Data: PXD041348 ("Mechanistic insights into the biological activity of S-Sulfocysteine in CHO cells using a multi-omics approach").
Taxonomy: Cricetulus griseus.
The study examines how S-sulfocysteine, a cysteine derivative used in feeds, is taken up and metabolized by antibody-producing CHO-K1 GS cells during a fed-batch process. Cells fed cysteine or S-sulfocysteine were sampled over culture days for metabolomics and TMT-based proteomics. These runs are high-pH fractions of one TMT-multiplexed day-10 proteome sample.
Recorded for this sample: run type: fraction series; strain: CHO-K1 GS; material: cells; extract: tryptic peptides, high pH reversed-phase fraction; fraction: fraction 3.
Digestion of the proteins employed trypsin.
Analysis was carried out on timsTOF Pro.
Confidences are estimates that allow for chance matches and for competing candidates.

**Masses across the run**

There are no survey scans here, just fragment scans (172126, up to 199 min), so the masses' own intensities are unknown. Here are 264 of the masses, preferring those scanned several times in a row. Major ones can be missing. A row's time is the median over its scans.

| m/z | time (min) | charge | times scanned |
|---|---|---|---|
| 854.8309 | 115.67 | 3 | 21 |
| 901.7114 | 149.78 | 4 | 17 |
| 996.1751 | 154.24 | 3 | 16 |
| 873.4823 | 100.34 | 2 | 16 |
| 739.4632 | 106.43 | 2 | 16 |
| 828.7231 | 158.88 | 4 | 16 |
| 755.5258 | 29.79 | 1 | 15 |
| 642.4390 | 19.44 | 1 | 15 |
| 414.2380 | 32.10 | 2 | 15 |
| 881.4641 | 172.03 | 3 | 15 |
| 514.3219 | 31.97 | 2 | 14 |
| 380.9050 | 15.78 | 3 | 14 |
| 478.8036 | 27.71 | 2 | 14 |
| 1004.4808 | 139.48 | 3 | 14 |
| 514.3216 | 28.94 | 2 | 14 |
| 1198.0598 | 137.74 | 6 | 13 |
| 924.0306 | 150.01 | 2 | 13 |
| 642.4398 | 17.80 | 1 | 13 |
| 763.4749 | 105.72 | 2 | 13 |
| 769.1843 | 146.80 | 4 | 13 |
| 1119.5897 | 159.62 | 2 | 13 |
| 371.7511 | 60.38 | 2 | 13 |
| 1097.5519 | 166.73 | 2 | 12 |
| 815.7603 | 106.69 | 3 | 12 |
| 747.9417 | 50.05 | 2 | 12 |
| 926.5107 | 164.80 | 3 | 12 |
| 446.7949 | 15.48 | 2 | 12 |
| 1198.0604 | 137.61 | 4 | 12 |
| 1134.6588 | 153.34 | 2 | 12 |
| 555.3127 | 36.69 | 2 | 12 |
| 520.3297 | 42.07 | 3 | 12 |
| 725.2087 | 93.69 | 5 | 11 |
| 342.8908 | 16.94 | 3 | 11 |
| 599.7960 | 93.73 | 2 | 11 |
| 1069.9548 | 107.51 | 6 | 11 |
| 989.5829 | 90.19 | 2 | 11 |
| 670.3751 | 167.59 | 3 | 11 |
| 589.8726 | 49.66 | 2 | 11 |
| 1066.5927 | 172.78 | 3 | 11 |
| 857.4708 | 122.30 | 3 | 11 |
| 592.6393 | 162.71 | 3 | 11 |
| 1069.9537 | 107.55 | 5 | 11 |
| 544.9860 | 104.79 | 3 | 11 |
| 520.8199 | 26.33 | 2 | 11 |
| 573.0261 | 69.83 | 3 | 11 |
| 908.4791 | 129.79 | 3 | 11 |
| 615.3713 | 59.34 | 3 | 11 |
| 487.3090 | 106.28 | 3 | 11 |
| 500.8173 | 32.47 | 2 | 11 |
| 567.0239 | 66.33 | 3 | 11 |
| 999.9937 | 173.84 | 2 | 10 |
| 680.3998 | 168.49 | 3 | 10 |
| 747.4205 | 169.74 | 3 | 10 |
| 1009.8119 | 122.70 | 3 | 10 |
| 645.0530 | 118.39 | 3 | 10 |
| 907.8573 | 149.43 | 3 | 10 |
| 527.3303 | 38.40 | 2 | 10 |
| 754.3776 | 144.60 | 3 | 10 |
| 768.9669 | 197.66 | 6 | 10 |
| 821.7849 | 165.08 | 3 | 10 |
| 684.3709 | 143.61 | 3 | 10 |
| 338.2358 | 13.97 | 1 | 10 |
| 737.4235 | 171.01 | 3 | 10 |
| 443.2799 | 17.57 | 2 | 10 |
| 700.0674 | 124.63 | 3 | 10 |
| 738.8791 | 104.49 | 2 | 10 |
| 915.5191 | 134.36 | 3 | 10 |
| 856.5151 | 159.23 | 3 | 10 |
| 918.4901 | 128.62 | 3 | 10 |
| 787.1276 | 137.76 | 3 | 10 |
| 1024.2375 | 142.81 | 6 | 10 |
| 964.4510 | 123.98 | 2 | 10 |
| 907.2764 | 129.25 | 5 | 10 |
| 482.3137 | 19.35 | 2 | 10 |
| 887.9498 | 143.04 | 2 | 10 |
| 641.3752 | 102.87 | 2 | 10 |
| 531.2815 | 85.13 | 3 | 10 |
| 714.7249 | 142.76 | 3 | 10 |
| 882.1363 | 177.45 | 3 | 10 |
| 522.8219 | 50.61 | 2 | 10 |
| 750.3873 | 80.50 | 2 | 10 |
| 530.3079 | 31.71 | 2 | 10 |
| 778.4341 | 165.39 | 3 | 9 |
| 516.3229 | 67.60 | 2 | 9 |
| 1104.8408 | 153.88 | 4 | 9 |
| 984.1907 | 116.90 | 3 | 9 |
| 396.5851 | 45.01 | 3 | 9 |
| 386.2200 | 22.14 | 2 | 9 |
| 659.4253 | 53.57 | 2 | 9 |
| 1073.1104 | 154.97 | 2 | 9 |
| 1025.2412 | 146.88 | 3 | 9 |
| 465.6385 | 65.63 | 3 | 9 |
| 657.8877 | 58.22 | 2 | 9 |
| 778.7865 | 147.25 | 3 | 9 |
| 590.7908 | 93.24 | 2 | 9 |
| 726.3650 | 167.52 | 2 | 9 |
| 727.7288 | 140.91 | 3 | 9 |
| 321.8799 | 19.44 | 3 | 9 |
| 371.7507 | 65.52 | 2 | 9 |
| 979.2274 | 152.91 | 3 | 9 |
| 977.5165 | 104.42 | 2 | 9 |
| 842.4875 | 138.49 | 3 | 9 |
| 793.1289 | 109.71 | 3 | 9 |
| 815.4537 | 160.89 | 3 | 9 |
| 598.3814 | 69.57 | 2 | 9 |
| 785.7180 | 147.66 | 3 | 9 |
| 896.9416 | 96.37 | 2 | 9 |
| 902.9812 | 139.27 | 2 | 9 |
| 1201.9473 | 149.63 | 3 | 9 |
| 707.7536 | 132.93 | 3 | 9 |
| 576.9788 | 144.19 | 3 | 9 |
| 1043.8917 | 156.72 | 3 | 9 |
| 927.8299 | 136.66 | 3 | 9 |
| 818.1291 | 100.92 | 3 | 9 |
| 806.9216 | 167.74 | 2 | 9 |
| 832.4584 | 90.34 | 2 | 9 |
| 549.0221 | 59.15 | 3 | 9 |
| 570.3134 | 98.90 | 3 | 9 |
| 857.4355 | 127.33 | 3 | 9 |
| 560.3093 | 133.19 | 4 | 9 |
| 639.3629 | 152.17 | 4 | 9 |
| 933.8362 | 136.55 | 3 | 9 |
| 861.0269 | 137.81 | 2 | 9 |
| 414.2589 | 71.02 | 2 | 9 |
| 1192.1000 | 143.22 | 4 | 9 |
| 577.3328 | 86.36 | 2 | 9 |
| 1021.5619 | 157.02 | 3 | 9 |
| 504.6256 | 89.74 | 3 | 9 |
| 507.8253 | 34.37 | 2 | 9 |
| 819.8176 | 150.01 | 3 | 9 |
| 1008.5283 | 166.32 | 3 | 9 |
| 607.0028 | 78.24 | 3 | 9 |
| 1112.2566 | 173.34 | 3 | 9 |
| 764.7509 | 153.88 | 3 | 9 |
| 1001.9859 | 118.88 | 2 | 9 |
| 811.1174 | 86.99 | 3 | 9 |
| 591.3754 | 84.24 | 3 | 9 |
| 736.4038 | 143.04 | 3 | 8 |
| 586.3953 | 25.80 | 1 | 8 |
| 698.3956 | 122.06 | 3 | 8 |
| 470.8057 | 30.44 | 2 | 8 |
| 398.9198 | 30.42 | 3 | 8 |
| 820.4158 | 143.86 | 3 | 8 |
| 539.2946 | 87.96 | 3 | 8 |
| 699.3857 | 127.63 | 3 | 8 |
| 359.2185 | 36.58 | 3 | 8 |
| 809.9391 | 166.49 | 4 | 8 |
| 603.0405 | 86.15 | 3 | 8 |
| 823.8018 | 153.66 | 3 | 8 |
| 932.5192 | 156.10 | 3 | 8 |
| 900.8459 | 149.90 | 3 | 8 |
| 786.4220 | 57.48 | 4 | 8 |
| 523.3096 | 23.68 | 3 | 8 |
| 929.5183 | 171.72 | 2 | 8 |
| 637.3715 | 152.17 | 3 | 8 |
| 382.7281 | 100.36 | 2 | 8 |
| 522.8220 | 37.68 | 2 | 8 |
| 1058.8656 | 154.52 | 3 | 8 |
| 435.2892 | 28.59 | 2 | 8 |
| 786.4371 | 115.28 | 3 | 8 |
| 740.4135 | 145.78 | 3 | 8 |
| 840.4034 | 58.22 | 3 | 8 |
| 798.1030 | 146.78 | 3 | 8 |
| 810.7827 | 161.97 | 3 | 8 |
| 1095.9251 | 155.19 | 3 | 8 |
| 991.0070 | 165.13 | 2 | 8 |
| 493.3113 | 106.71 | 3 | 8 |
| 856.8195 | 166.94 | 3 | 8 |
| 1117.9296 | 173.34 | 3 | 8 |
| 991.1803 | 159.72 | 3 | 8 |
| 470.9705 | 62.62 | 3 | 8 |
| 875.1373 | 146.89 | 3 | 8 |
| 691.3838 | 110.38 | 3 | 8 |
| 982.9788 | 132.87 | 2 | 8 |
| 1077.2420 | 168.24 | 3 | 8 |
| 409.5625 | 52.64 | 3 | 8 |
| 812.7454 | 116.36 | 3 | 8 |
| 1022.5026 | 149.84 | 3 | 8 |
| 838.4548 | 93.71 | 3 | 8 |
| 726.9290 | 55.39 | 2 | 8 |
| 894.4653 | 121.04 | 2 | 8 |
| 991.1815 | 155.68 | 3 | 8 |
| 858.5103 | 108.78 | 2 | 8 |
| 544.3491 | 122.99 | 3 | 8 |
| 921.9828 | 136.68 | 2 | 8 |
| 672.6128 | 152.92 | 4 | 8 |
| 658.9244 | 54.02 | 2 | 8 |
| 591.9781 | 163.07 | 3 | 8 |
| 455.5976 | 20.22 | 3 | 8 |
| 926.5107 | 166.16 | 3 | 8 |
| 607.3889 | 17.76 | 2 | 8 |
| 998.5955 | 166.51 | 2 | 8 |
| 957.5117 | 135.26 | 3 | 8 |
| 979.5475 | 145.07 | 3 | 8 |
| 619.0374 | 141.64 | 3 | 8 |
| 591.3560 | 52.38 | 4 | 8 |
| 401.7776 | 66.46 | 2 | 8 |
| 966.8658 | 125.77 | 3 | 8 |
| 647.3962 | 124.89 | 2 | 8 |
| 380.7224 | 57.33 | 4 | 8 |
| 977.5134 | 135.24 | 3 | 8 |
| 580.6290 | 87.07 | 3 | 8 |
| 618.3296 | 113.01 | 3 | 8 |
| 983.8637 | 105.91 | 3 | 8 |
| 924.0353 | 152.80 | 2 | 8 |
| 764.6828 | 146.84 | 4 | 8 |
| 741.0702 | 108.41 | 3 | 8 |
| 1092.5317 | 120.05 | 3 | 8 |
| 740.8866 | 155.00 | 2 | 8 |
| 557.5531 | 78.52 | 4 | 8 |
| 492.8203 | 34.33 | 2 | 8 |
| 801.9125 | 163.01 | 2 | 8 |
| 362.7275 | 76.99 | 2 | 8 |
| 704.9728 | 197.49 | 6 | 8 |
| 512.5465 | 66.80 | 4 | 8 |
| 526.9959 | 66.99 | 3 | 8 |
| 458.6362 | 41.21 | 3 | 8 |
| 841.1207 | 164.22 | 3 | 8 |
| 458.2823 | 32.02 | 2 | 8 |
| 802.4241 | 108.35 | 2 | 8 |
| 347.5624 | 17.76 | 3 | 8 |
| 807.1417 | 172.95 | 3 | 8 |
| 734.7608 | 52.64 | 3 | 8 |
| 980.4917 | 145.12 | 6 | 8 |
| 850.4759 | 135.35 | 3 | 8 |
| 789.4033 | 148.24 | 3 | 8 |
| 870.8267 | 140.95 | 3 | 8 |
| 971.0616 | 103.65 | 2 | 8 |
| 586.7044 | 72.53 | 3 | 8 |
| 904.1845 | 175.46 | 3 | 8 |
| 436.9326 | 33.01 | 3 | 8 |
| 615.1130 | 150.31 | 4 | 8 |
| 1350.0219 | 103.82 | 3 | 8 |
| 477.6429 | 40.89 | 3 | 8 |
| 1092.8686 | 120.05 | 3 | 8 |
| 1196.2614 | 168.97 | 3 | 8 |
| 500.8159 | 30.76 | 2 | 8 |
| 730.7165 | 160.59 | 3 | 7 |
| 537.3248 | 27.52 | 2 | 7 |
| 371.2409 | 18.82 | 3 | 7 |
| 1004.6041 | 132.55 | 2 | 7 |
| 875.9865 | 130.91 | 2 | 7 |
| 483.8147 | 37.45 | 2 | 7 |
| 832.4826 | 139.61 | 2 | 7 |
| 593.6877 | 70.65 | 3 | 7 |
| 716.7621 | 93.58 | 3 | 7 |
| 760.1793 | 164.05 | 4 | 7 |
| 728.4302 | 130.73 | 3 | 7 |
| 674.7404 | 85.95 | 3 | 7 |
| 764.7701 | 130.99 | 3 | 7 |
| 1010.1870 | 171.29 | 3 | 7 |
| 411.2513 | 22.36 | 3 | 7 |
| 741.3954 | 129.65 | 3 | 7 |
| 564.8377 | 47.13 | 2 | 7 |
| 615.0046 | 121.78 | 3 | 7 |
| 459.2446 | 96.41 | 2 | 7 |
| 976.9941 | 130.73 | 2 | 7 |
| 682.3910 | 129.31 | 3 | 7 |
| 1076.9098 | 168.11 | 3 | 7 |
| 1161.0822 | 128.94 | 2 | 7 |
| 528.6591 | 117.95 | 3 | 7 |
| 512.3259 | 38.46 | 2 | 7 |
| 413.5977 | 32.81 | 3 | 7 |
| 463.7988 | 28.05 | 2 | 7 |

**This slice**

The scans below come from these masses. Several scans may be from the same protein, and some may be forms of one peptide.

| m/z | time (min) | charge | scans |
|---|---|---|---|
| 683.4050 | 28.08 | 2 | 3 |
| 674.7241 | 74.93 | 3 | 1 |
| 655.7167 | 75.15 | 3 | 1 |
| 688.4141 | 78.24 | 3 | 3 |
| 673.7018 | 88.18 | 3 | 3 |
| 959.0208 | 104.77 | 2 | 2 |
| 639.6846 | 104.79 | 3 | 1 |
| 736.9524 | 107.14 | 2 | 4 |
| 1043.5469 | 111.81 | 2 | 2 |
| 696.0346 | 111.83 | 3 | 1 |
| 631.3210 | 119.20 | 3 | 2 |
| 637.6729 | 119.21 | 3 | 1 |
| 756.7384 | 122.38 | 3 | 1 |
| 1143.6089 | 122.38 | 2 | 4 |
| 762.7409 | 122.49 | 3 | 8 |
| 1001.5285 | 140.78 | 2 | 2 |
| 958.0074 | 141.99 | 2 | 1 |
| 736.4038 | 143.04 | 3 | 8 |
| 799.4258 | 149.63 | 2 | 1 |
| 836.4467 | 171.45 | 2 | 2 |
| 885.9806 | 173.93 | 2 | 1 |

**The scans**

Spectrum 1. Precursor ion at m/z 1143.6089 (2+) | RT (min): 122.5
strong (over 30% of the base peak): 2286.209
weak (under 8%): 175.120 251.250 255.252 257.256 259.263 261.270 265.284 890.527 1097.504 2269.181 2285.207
Fragment assignments:
  2286.209 parent
  1097.504 y9
  175.120 y1
  890.527 b6
Sequence: [TMTpro]-TVTNAVVTVPAYFNDSQR 60%; or none of these 40%
Source protein: Heat shock cognate 71 kDa protein (HSPA8, P19378), if the peptide is right

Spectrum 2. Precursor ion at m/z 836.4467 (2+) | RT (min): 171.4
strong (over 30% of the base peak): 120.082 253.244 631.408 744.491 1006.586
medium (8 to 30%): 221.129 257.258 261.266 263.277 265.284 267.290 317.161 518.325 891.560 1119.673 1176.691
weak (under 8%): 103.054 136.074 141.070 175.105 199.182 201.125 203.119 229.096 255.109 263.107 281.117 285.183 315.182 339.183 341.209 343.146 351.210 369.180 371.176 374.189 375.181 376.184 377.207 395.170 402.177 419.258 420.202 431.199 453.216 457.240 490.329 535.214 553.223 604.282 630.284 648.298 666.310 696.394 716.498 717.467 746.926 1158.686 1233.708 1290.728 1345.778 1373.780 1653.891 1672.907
Fragment assignments:
  120.082 imm(F)
  744.491 b4
  631.408 b3
  1006.586 b6
  518.325 b2
  891.560 b5
  1119.673 b7
  1176.691 b8
  648.298 y7-H2O
  419.258 b1
  553.223 y6
  535.214 y6-H2O
  376.184 internal IFD
  1373.780 b11-H2O
  490.329 a2
  666.310 y7
  1158.686 b8-H2O
  1233.708 b9
  1290.728 b10
  716.498 a4
Sequence: [TMTpro]-NVLIFDLGGGTFD 99%
Source protein: Heat shock cognate 71 kDa protein (HSPA8, P19378)

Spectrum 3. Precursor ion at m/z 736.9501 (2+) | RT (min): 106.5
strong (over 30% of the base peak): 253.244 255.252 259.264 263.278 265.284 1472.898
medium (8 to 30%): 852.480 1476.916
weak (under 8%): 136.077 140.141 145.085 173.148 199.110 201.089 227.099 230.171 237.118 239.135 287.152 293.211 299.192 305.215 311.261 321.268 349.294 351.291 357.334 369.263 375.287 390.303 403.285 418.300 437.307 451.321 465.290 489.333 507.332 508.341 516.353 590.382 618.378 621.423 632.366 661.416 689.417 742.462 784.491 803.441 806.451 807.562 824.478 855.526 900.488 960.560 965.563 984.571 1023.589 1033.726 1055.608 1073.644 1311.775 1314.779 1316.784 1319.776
Fragment assignments:
  1472.898 parent
  852.480 b5
  689.417 b4
  621.423 y3
  855.526 y5
  618.378 b3
  508.341 y2
  418.300 b1
  965.563 b6
  1055.608 y7
  305.215 intact tag
  136.077 imm(Y)
  784.491 y4
  984.571 y6
  489.333 b2
  390.303 a1
  451.321 y1
  590.382 a3
Sequence: [TMTpro]-IAEAYLGK[TMTpro] 90%
Source protein: Heat shock cognate 71 kDa protein (HSPA8, P19378)

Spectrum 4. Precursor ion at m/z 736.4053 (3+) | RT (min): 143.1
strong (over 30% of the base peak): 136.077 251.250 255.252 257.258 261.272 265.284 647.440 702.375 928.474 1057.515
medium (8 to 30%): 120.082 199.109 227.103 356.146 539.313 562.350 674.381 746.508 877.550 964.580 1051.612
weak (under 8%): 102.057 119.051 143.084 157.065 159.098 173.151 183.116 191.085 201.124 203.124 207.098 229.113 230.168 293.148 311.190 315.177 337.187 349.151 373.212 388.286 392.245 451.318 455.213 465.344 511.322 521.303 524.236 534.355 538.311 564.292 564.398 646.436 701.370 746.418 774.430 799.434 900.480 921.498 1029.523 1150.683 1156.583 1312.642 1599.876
Fragment assignments:
  702.375 b3
  647.440 y3
  136.077 imm(Y)
  1057.515 b6
  928.474 b5
  746.508 y4
  539.313 b2
  199.109 internal PE-CO
  227.103 internal PE
  674.381 a3
  120.082 imm(F)
  356.146 internal PEE
  1051.612 y7
  964.580 y6
  877.550 y5
  392.245 b1
  900.480 a5
  1029.523 a6
  799.434 b4
  511.322 a2
  534.355 y2
  451.318 y1
  1156.583 b7
  1312.642 b9-H2O
  455.213 internal PEEV
  1150.683 y8
  521.303 b2-H2O
Sequence: [TMTpro]-SFYPEEVSSMVLT[Dehydrated]K[TMTpro] 85%; or none of these 15%
Source protein: Heat shock cognate 71 kDa protein (HSPA8, P19378)

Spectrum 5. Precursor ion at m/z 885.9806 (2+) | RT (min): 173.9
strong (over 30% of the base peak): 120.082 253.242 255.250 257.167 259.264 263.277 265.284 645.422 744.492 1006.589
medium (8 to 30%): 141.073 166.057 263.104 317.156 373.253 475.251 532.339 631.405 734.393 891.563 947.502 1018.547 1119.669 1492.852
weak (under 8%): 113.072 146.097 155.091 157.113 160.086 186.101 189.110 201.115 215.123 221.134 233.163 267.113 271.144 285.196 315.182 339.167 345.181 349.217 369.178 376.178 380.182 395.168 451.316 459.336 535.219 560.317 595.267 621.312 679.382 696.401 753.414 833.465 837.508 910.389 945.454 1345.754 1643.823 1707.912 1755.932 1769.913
Compared with scan 2, this peptide measures about 99.07 Da heavier. Recurring here: that scan's b3, b4, b5, b6 and b7.
Fragment assignments:
  120.082 imm(F)
  744.492 b4
  1006.589 b6
  891.563 b5
  1119.669 b7
  631.405 b3
  595.267 y6
  380.182 y3
Sequence: [TMTpro]-NVLIFDLGGGTFDV 98%
Source protein: Heat shock cognate 71 kDa protein (HSPA8, P19378)

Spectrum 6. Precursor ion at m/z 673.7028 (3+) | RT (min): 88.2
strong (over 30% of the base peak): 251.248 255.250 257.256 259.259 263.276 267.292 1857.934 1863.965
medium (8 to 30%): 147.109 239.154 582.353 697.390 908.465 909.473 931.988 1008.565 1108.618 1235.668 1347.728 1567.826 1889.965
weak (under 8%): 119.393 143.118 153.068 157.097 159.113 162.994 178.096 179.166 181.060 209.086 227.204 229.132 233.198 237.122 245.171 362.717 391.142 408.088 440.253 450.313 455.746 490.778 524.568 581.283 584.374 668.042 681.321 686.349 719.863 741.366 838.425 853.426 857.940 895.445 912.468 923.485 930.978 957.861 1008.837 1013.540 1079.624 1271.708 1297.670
Fragment assignments:
  1235.668 b8
  909.473 b5
  697.390 y3
  582.353 y2
  895.445 y5-NH3
  912.468 y5
  838.425 b4
Sequence: [TMTpro]-RFDDAVVQSDMK[TMTpro] 90%
Source protein: Heat shock cognate 71 kDa protein (HSPA8, P19378)

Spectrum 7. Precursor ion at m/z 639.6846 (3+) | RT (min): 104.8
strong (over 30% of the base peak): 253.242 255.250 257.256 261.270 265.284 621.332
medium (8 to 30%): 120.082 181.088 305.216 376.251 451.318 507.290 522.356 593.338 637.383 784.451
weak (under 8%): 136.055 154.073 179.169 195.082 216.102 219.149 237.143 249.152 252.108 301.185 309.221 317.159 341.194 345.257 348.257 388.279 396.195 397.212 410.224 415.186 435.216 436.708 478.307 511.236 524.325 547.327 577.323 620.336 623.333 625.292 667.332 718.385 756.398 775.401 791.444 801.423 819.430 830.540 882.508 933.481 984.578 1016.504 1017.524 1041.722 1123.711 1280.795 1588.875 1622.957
Fragment assignments:
  621.332 b3
  120.082 imm(F)
  784.451 y4
  507.290 b2
  637.383 y3
  522.356 y2
  376.251 b1
  593.338 a3
  305.216 intact tag
  451.318 y1
  819.430 b5
  801.423 b5-H2O
  791.444 a5
  348.257 a1
  718.385 b4
  1016.504 b7-H2O
  984.578 y6
  933.481 b6
Sequence: [TMTpro]-AMNPTNTVFDAK[TMTpro] 99%
Source protein: Heat shock cognate 71 kDa protein (HSPA8, P19378)

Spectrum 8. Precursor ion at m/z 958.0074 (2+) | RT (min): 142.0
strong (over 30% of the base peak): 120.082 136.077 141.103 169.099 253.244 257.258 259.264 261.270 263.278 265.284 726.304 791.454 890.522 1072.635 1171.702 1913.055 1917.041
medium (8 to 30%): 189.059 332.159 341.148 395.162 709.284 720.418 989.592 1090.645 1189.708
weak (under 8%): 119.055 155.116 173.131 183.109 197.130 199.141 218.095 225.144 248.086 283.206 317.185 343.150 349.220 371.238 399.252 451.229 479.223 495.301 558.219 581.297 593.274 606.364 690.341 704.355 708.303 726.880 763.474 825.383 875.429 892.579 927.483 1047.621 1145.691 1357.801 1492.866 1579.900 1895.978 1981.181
Fragment assignments:
  726.304 y6
  791.454 b5
  890.522 b6
  136.077 imm(Y)
  1171.702 b9-H2O
  120.082 imm(F)
  1072.635 b8-H2O
  1090.645 b8
  989.592 b7
  1189.708 b9
  709.284 y6-NH3
  332.159 internal PAY
  720.418 b4
  395.162 y3
  593.274 internal PAYFN
  825.383 y7
  1357.801 b11
  558.219 y4
  197.130 internal VP
  708.303 y6-H2O
  248.086 y2
Sequence: [TMTpro]-TVTNAVVTVPAYFND 99%
Source protein: Heat shock cognate 71 kDa protein (HSPA8, P19378)

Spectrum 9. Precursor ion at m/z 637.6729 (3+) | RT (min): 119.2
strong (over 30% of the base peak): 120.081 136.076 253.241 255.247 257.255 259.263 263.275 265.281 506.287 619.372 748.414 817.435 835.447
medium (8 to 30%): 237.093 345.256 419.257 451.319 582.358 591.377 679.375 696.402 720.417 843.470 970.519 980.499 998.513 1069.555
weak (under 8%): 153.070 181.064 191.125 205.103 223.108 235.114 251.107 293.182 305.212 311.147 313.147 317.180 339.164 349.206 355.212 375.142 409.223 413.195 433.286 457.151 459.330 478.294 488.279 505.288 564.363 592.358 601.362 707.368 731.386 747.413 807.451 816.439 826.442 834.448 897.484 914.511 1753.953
Fragment assignments:
  120.081 imm(F)
  835.447 b5
  817.435 b5-H2O
  748.414 b4
  506.287 b2
  619.372 b3
  696.402 y3
  451.319 y1
  582.358 y2
  843.470 y4
  591.377 a3
  419.257 b1
  679.375 y3-NH3
  720.417 a4
  807.451 a5
  488.279 b2-H2O
  478.294 a2
  826.442 y4-NH3
  601.362 b3-H2O
  897.484 y5-NH3
  914.511 y5
  305.212 intact tag
  731.386 b4-NH3
Sequence: [TMTpro]-NSLESC[Carbamidomethyl]AFNMK[TMTpro] as its M+2 isotope 90%
Source protein: a variant or close relative of Heat shock cognate 71 kDa protein (HSPA8, P19378)

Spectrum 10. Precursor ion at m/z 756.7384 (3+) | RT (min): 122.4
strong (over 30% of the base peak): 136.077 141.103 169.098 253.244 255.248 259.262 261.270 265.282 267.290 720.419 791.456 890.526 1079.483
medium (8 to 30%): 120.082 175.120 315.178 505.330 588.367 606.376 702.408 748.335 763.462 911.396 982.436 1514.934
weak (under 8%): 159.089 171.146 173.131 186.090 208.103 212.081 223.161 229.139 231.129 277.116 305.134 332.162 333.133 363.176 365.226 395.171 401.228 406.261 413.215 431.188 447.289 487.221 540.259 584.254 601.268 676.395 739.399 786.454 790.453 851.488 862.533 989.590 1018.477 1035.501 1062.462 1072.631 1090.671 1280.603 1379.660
Relative to scan 8, the neutral mass is about 353.19 Da heavier. The peaks in common include scan 8's b4, b5, b6 and b7. Shifted by that mass: that scan's y2 to 601.268 (y5 here), y4 to 911.396 (y7 here), y6 to 1079.483 (y9 here).
Fragment assignments:
  791.456 b5
  1079.483 y9
  720.419 b4
  136.077 imm(Y)
  141.103 internal PA-CO
  169.098 internal PA
  890.526 b6
  120.082 imm(F)
  505.330 b2
  606.376 b3
  588.367 b3-H2O
  982.436 y8
  911.396 y7
  175.120 y1
  763.462 a5
  702.408 b4-H2O
  748.335 y6
  989.590 b7
  1062.462 y9-NH3
  406.261 b1
  1072.631 b8-H2O
  601.268 y5
  487.221 y4
  332.162 internal PAY
  862.533 a6
Sequence: [TMTpro]-TVTNAVVTVPAYFNDS[Dehydrated]QR 50%; or [TMTpro]-TVTNAVVTVPAYFND[Dehydrated]SQR 40%
Source protein: Heat shock cognate 71 kDa protein (HSPA8, P19378)

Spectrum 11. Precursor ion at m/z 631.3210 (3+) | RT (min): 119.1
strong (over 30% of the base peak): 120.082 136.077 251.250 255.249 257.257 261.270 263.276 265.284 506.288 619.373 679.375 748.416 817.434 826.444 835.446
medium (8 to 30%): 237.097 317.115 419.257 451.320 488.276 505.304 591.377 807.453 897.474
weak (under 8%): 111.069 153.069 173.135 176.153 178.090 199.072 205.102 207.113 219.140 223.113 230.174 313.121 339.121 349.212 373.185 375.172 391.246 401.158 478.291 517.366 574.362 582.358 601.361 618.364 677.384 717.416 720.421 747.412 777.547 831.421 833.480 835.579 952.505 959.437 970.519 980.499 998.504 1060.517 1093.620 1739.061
Fragment assignments:
  506.288 b2
  120.082 imm(F)
  835.446 b5
  817.434 b5-H2O
  826.444 y4
  748.416 b4
  619.373 b3
  679.375 y3
  419.257 b1
  897.474 y5
  451.320 y1
  591.377 a3
  488.276 b2-H2O
  807.453 a5
  720.421 a4
  478.291 a2
  601.361 b3-H2O
  582.358 y2
Sequence: [TMTpro]-NSLESC[Carbamidomethyl]AFN[Ammonia-loss]MK[TMTpro] 75%; or none of these 25%
Source protein: a variant or close relative of Heat shock cognate 71 kDa protein (HSPA8, P19378), if the peptide is right

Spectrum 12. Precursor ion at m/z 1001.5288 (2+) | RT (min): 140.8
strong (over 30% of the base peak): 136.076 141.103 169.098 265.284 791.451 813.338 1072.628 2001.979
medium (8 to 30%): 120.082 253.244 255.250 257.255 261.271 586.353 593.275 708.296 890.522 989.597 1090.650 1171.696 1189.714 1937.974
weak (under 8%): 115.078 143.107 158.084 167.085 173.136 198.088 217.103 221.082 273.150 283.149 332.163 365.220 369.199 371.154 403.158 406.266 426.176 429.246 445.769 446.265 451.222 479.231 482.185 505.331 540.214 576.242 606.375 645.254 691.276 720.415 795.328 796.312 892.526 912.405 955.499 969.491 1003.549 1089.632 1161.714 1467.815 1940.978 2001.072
Compared with scan 8, the neutral mass is about 87.04 Da heavier. The peaks in common include that scan's b4, b5, b6, b7, b8 and b9. Moved by the same mass: that scan's y4 to 645.254 (y5 here), y6 to 813.338 (y7 here), y7 to 912.405 (y8 here).
Fragment assignments:
  813.338 y7
  169.098 internal PA
  791.451 b5
  141.103 internal PA-CO
  1072.628 b8-H2O
  136.076 imm(Y)
  1171.696 b9-H2O
  890.522 b6
  989.597 b7
  1090.650 b8
  120.082 imm(F)
  1189.714 b9
  708.296 internal PAYFND
  720.415 b4
  482.185 y4
  796.312 y7-NH3
  912.405 y8
  505.331 b2
  645.254 y5
  606.375 b3
  795.328 y7-H2O
  406.266 b1
  1161.714 a9
Sequence: [TMTpro]-TVTNAVVTVPAYFNDS 99%
Source protein: Heat shock cognate 71 kDa protein (HSPA8, P19378)

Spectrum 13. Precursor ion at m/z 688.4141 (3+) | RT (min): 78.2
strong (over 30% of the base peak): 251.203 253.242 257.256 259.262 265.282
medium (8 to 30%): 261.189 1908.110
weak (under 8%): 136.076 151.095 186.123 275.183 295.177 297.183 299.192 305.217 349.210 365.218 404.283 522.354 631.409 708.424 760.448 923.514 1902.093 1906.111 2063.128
Fragment assignments:
  708.424 y4
  760.448 b4
  404.283 b1
  631.409 b3
  522.354 y2
  923.514 b5
  136.076 imm(Y)
Sequence: [TMTpro]-VQVEYK[TMTpro]GEAK[TMTpro] 90%
Source protein: Heat shock cognate 71 kDa protein (HSPA8, P19378)

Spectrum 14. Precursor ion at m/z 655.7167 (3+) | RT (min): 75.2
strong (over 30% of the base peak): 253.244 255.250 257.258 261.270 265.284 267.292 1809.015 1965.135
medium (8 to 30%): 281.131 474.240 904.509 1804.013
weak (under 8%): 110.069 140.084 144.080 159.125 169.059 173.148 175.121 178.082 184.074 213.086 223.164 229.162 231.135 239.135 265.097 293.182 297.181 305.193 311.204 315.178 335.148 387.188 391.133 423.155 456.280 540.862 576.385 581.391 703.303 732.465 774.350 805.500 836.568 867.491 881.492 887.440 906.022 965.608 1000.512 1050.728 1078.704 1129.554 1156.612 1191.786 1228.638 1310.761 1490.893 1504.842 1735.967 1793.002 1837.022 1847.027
Fragment assignments:
  1965.135 parent
  474.240 y4
  175.121 y1
  1078.704 b4
  887.440 y8
  774.350 y7
  1000.512 y9
  1129.554 y10
  1191.786 b5
  1228.638 y11
  703.303 y6
Sequence: [TMTpro]-K[TMTpro]VEIIANDQGNR 90%
Source protein: Heat shock cognate 71 kDa protein (HSPA8, P19378)

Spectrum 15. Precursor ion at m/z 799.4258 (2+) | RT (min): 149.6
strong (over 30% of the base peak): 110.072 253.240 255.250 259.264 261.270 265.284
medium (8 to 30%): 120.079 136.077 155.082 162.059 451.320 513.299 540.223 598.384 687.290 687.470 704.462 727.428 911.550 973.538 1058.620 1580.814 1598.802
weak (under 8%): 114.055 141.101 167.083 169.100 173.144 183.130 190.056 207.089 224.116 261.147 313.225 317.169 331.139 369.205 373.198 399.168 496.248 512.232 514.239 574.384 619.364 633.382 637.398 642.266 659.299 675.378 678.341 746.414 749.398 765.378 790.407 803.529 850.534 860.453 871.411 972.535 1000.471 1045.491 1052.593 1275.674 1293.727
Fragment assignments:
  110.072 imm(H)
  162.059 a1
  687.290 b5
  911.550 y5
  540.223 b4
  120.079 imm(F)
  598.384 y2
  1058.620 y6
  727.428 y3
  451.320 y1
  190.056 b1
  871.411 b7
  659.299 a5
Sequence: [Acetyl]-M[Oxidation]VNHFIAEFK[TMTpro] 99%
Source protein: Heat shock cognate 71 kDa protein (HSPA8, P19378)

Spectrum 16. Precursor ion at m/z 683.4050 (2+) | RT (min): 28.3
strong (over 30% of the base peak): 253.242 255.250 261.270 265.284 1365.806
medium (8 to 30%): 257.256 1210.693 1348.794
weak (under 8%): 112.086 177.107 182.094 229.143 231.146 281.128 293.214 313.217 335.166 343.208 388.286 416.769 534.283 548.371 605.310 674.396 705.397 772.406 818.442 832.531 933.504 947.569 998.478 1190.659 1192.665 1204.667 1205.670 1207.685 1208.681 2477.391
Fragment assignments:
  1365.806 parent
  832.531 y5
  548.371 y2
  534.283 b2
  818.442 b5
  674.396 parent-H2O²⁺
  112.086 imm(R-NH3)
  416.769 y5²⁺
Sequence: [TMTpro]-NDAGRPK[TMTpro] 80%; or none of these 20%
Source protein: Heat shock cognate 71 kDa protein (HSPA8, P19378), if the peptide is right

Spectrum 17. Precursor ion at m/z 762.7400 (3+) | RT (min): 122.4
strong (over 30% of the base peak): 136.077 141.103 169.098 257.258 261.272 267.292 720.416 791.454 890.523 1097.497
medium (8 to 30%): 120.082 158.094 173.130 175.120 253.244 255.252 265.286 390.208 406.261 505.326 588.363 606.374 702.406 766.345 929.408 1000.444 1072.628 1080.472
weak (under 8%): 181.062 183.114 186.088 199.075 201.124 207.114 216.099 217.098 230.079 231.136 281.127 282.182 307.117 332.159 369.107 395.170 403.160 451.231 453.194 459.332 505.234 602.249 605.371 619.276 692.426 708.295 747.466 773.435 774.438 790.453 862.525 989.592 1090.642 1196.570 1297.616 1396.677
Compared with scan 12, the neutral mass is about 284.16 Da heavier. Recurring here: that scan's b1, b2, b3, b4, b5, b6, b7 and b8. Shifted by that mass: scan 12's y4 to 766.345 (y6 here), y5 to 929.408 (y7 here), y7 to 1097.497 (y9 here), y8 to 1196.570 (y10 here).
Fragment assignments:
  791.454 b5
  1097.497 y9
  720.416 b4
  169.098 internal PA
  136.077 imm(Y)
  141.103 internal PA-CO
  890.523 b6
  120.082 imm(F)
  588.363 b3-H2O
  175.120 y1
  505.326 b2
  702.406 b4-H2O
  606.374 b3
  390.208 y3
  158.094 y1-NH3
  929.408 y7
  1000.444 y8
  406.261 b1
  766.345 y6
  1072.628 b8-H2O
  1080.472 y9-NH3
  216.099 internal TN
  183.114 internal VT-H2O
  1297.616 y11
  1090.642 b8
  989.592 b7
  619.276 y5
  1196.570 y10
  332.159 internal PAY
  1396.677 y12
  505.234 y4
  708.295 internal PAYFND
  692.426 a4
  201.124 internal VT
  862.525 a6
  186.088 internal NA
  602.249 y5-NH3
Sequence: [TMTpro]-TVTNAVVTVPAYFNDSQR 99%
Source protein: Heat shock cognate 71 kDa protein (HSPA8, P19378)

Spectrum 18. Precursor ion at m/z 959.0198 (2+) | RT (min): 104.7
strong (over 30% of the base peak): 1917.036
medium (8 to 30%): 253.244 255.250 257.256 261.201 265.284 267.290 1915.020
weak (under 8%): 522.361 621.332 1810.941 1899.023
Fragment assignments:
  1917.036 parent
  621.332 b3
  522.361 y2
Sequence: [TMTpro]-AMNPTNTVFDAK[TMTpro] 60%; or none of these 40%
Source protein: Heat shock cognate 71 kDa protein (HSPA8, P19378), if the peptide is right

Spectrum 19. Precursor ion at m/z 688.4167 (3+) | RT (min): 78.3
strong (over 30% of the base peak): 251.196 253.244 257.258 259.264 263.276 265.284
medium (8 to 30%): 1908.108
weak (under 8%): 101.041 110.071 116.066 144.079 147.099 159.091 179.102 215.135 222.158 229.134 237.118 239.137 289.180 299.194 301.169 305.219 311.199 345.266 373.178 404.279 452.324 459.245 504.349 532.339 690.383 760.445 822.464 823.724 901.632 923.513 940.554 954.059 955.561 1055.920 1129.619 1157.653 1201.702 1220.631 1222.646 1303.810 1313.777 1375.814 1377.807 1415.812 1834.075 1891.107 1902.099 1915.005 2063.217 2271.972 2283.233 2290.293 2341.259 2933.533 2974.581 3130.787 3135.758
Same precursor as scan 13 and at about the same time. Recurring here: scan 13's b1, b4 and b5.
Fragment assignments:
  2063.217 parent
  1415.812 y7-NH3
  404.279 b1
  1303.810 y6
  532.339 b2
  923.513 b5
  504.349 a2
  760.445 b4
Sequence: [TMTpro]-VQVEYK[TMTpro]GEAK[TMTpro] 90%
Source protein: Heat shock cognate 71 kDa protein (HSPA8, P19378)

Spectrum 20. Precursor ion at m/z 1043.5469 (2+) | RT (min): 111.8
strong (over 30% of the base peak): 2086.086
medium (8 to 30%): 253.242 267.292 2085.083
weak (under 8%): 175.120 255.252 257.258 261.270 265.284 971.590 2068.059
Fragment assignments:
  2086.086 parent
  971.590 b7-H2O
  175.120 y1
Sequence: [TMTpro]-TNAVVTVPAYFNDSQR 60%; or none of these 40%
Source protein: Heat shock cognate 71 kDa protein (HSPA8, P19378), if the peptide is right

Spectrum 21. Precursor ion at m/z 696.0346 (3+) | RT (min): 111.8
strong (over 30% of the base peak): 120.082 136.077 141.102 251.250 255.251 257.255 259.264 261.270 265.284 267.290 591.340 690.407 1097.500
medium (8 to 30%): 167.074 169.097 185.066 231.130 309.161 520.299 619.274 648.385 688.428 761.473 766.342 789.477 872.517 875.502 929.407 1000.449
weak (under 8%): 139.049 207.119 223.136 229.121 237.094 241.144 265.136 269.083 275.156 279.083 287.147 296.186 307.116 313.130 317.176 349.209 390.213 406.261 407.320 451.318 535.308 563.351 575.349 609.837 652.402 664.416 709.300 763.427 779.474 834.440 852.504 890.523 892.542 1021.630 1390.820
Compared with scan 17, the neutral mass is about 200.12 Da lighter. Shared peaks include that scan's b1, y3, y5, y6, y7, y8 and y9. Moved by the same mass: scan 17's b4 to 520.299 (b2 here), b5 to 591.340 (b3 here), b6 to 690.407 (b4 here), b7 to 789.477 (b5 here), b8 to 890.523 (b6 here).
Fragment assignments:
  591.340 b3
  136.077 imm(Y)
  690.407 b4
  1097.500 y9
  120.082 imm(F)
  766.342 y6
  789.477 b5
  872.517 b6-H2O
  1000.449 y8
  520.299 b2
  929.407 y7
  619.274 y5
  563.351 a3
  890.523 b6
  390.213 y3
  406.261 b1
Sequence: [TMTpro]-TNAVVTVPAYFNDSQR 99%
Source protein: Heat shock cognate 71 kDa protein (HSPA8, P19378)

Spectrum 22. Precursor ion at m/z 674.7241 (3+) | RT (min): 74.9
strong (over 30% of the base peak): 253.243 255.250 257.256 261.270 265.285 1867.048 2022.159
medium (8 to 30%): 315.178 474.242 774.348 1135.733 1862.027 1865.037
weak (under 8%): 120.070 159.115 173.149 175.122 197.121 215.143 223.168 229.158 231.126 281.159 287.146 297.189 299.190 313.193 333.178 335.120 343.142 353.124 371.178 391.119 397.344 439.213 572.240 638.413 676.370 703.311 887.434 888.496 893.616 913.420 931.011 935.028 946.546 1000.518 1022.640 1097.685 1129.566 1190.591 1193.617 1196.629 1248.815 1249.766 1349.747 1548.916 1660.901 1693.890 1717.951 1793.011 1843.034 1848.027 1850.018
Against scan 14, the neutral mass is about 57.02 Da heavier. Shared peaks include that scan's y1, y4, y6, y7, y8, y9 and y10. Shifted by that mass: that scan's b4 to 1135.733 (b5 here), b5 to 1248.815 (b6 here).
Fragment assignments:
  2022.159 parent
  474.242 y4
  774.348 y7
  1135.733 b5
  1248.815 b6
  175.122 y1
  1022.640 b4
  1548.916 b9
  703.311 y6
  893.616 b3
  1129.566 y10
  887.434 y8
  572.240 y5-NH3
  1660.901 y12
  1000.518 y9
  1848.027 b12
Sequence: [TMTpro]-GK[TMTpro]VEIIANDQGNR 90%
Source protein: Heat shock cognate 71 kDa protein (HSPA8, P19378)

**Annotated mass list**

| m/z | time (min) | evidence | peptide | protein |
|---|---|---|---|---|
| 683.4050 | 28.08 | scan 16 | [TMTpro]-NDAGRPK[TMTpro] (uncertain) | HSPA8, if the peptide is right |
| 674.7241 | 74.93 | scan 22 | [TMTpro]-GK[TMTpro]VEIIANDQGNR | HSPA8 |
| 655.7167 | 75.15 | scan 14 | [TMTpro]-K[TMTpro]VEIIANDQGNR | HSPA8 |
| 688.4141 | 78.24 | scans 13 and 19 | [TMTpro]-VQVEYK[TMTpro]GEAK[TMTpro] | HSPA8 |
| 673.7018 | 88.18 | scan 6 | [TMTpro]-RFDDAVVQSDMK[TMTpro] | HSPA8 |
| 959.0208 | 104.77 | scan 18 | [TMTpro]-AMNPTNTVFDAK[TMTpro] (uncertain) | HSPA8, if the peptide is right |
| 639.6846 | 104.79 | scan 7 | [TMTpro]-AMNPTNTVFDAK[TMTpro] | HSPA8 |
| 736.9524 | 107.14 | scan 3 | [TMTpro]-IAEAYLGK[TMTpro] | HSPA8 |
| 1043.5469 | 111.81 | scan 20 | [TMTpro]-TNAVVTVPAYFNDSQR (uncertain) | HSPA8, if the peptide is right |
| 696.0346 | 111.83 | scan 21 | [TMTpro]-TNAVVTVPAYFNDSQR | HSPA8 |
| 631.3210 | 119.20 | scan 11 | [TMTpro]-NSLESC[Carbamidomethyl]AFN[Ammonia-loss]MK[TMTpro] (uncertain) | a variant or close relative of HSPA8, if the peptide is right |
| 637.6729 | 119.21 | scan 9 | [TMTpro]-NSLESC[Carbamidomethyl]AFNMK[TMTpro] as its M+2 isotope | a variant or close relative of HSPA8 |
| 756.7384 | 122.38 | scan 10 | [TMTpro]-TVTNAVVTVPAYFNDS[Dehydrated]QR (site uncertain) | HSPA8 |
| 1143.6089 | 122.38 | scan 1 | [TMTpro]-TVTNAVVTVPAYFNDSQR (uncertain) | HSPA8, if the peptide is right |
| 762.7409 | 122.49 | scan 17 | [TMTpro]-TVTNAVVTVPAYFNDSQR | HSPA8 |
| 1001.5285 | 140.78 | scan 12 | [TMTpro]-TVTNAVVTVPAYFNDS | HSPA8 |
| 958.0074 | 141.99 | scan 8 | [TMTpro]-TVTNAVVTVPAYFND | HSPA8 |
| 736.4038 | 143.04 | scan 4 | [TMTpro]-SFYPEEVSSMVLT[Dehydrated]K[TMTpro] | HSPA8 |
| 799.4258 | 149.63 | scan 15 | [Acetyl]-M[Oxidation]VNHFIAEFK[TMTpro] | HSPA8 |
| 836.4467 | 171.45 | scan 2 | [TMTpro]-NVLIFDLGGGTFD | HSPA8 |
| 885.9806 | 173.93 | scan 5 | [TMTpro]-NVLIFDLGGGTFDV | HSPA8 |

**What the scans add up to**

- Scans 2, 3, 4, 5, 6, 7, 8, 9, 10, 12, 13, 14, 15, 17, 19, 21 and 22: 15 peptides of Heat shock cognate 71 kDa protein (HSPA8, P19378) or of its close relatives. Scans 1, 11, 16, 18 and 20 may belong here too.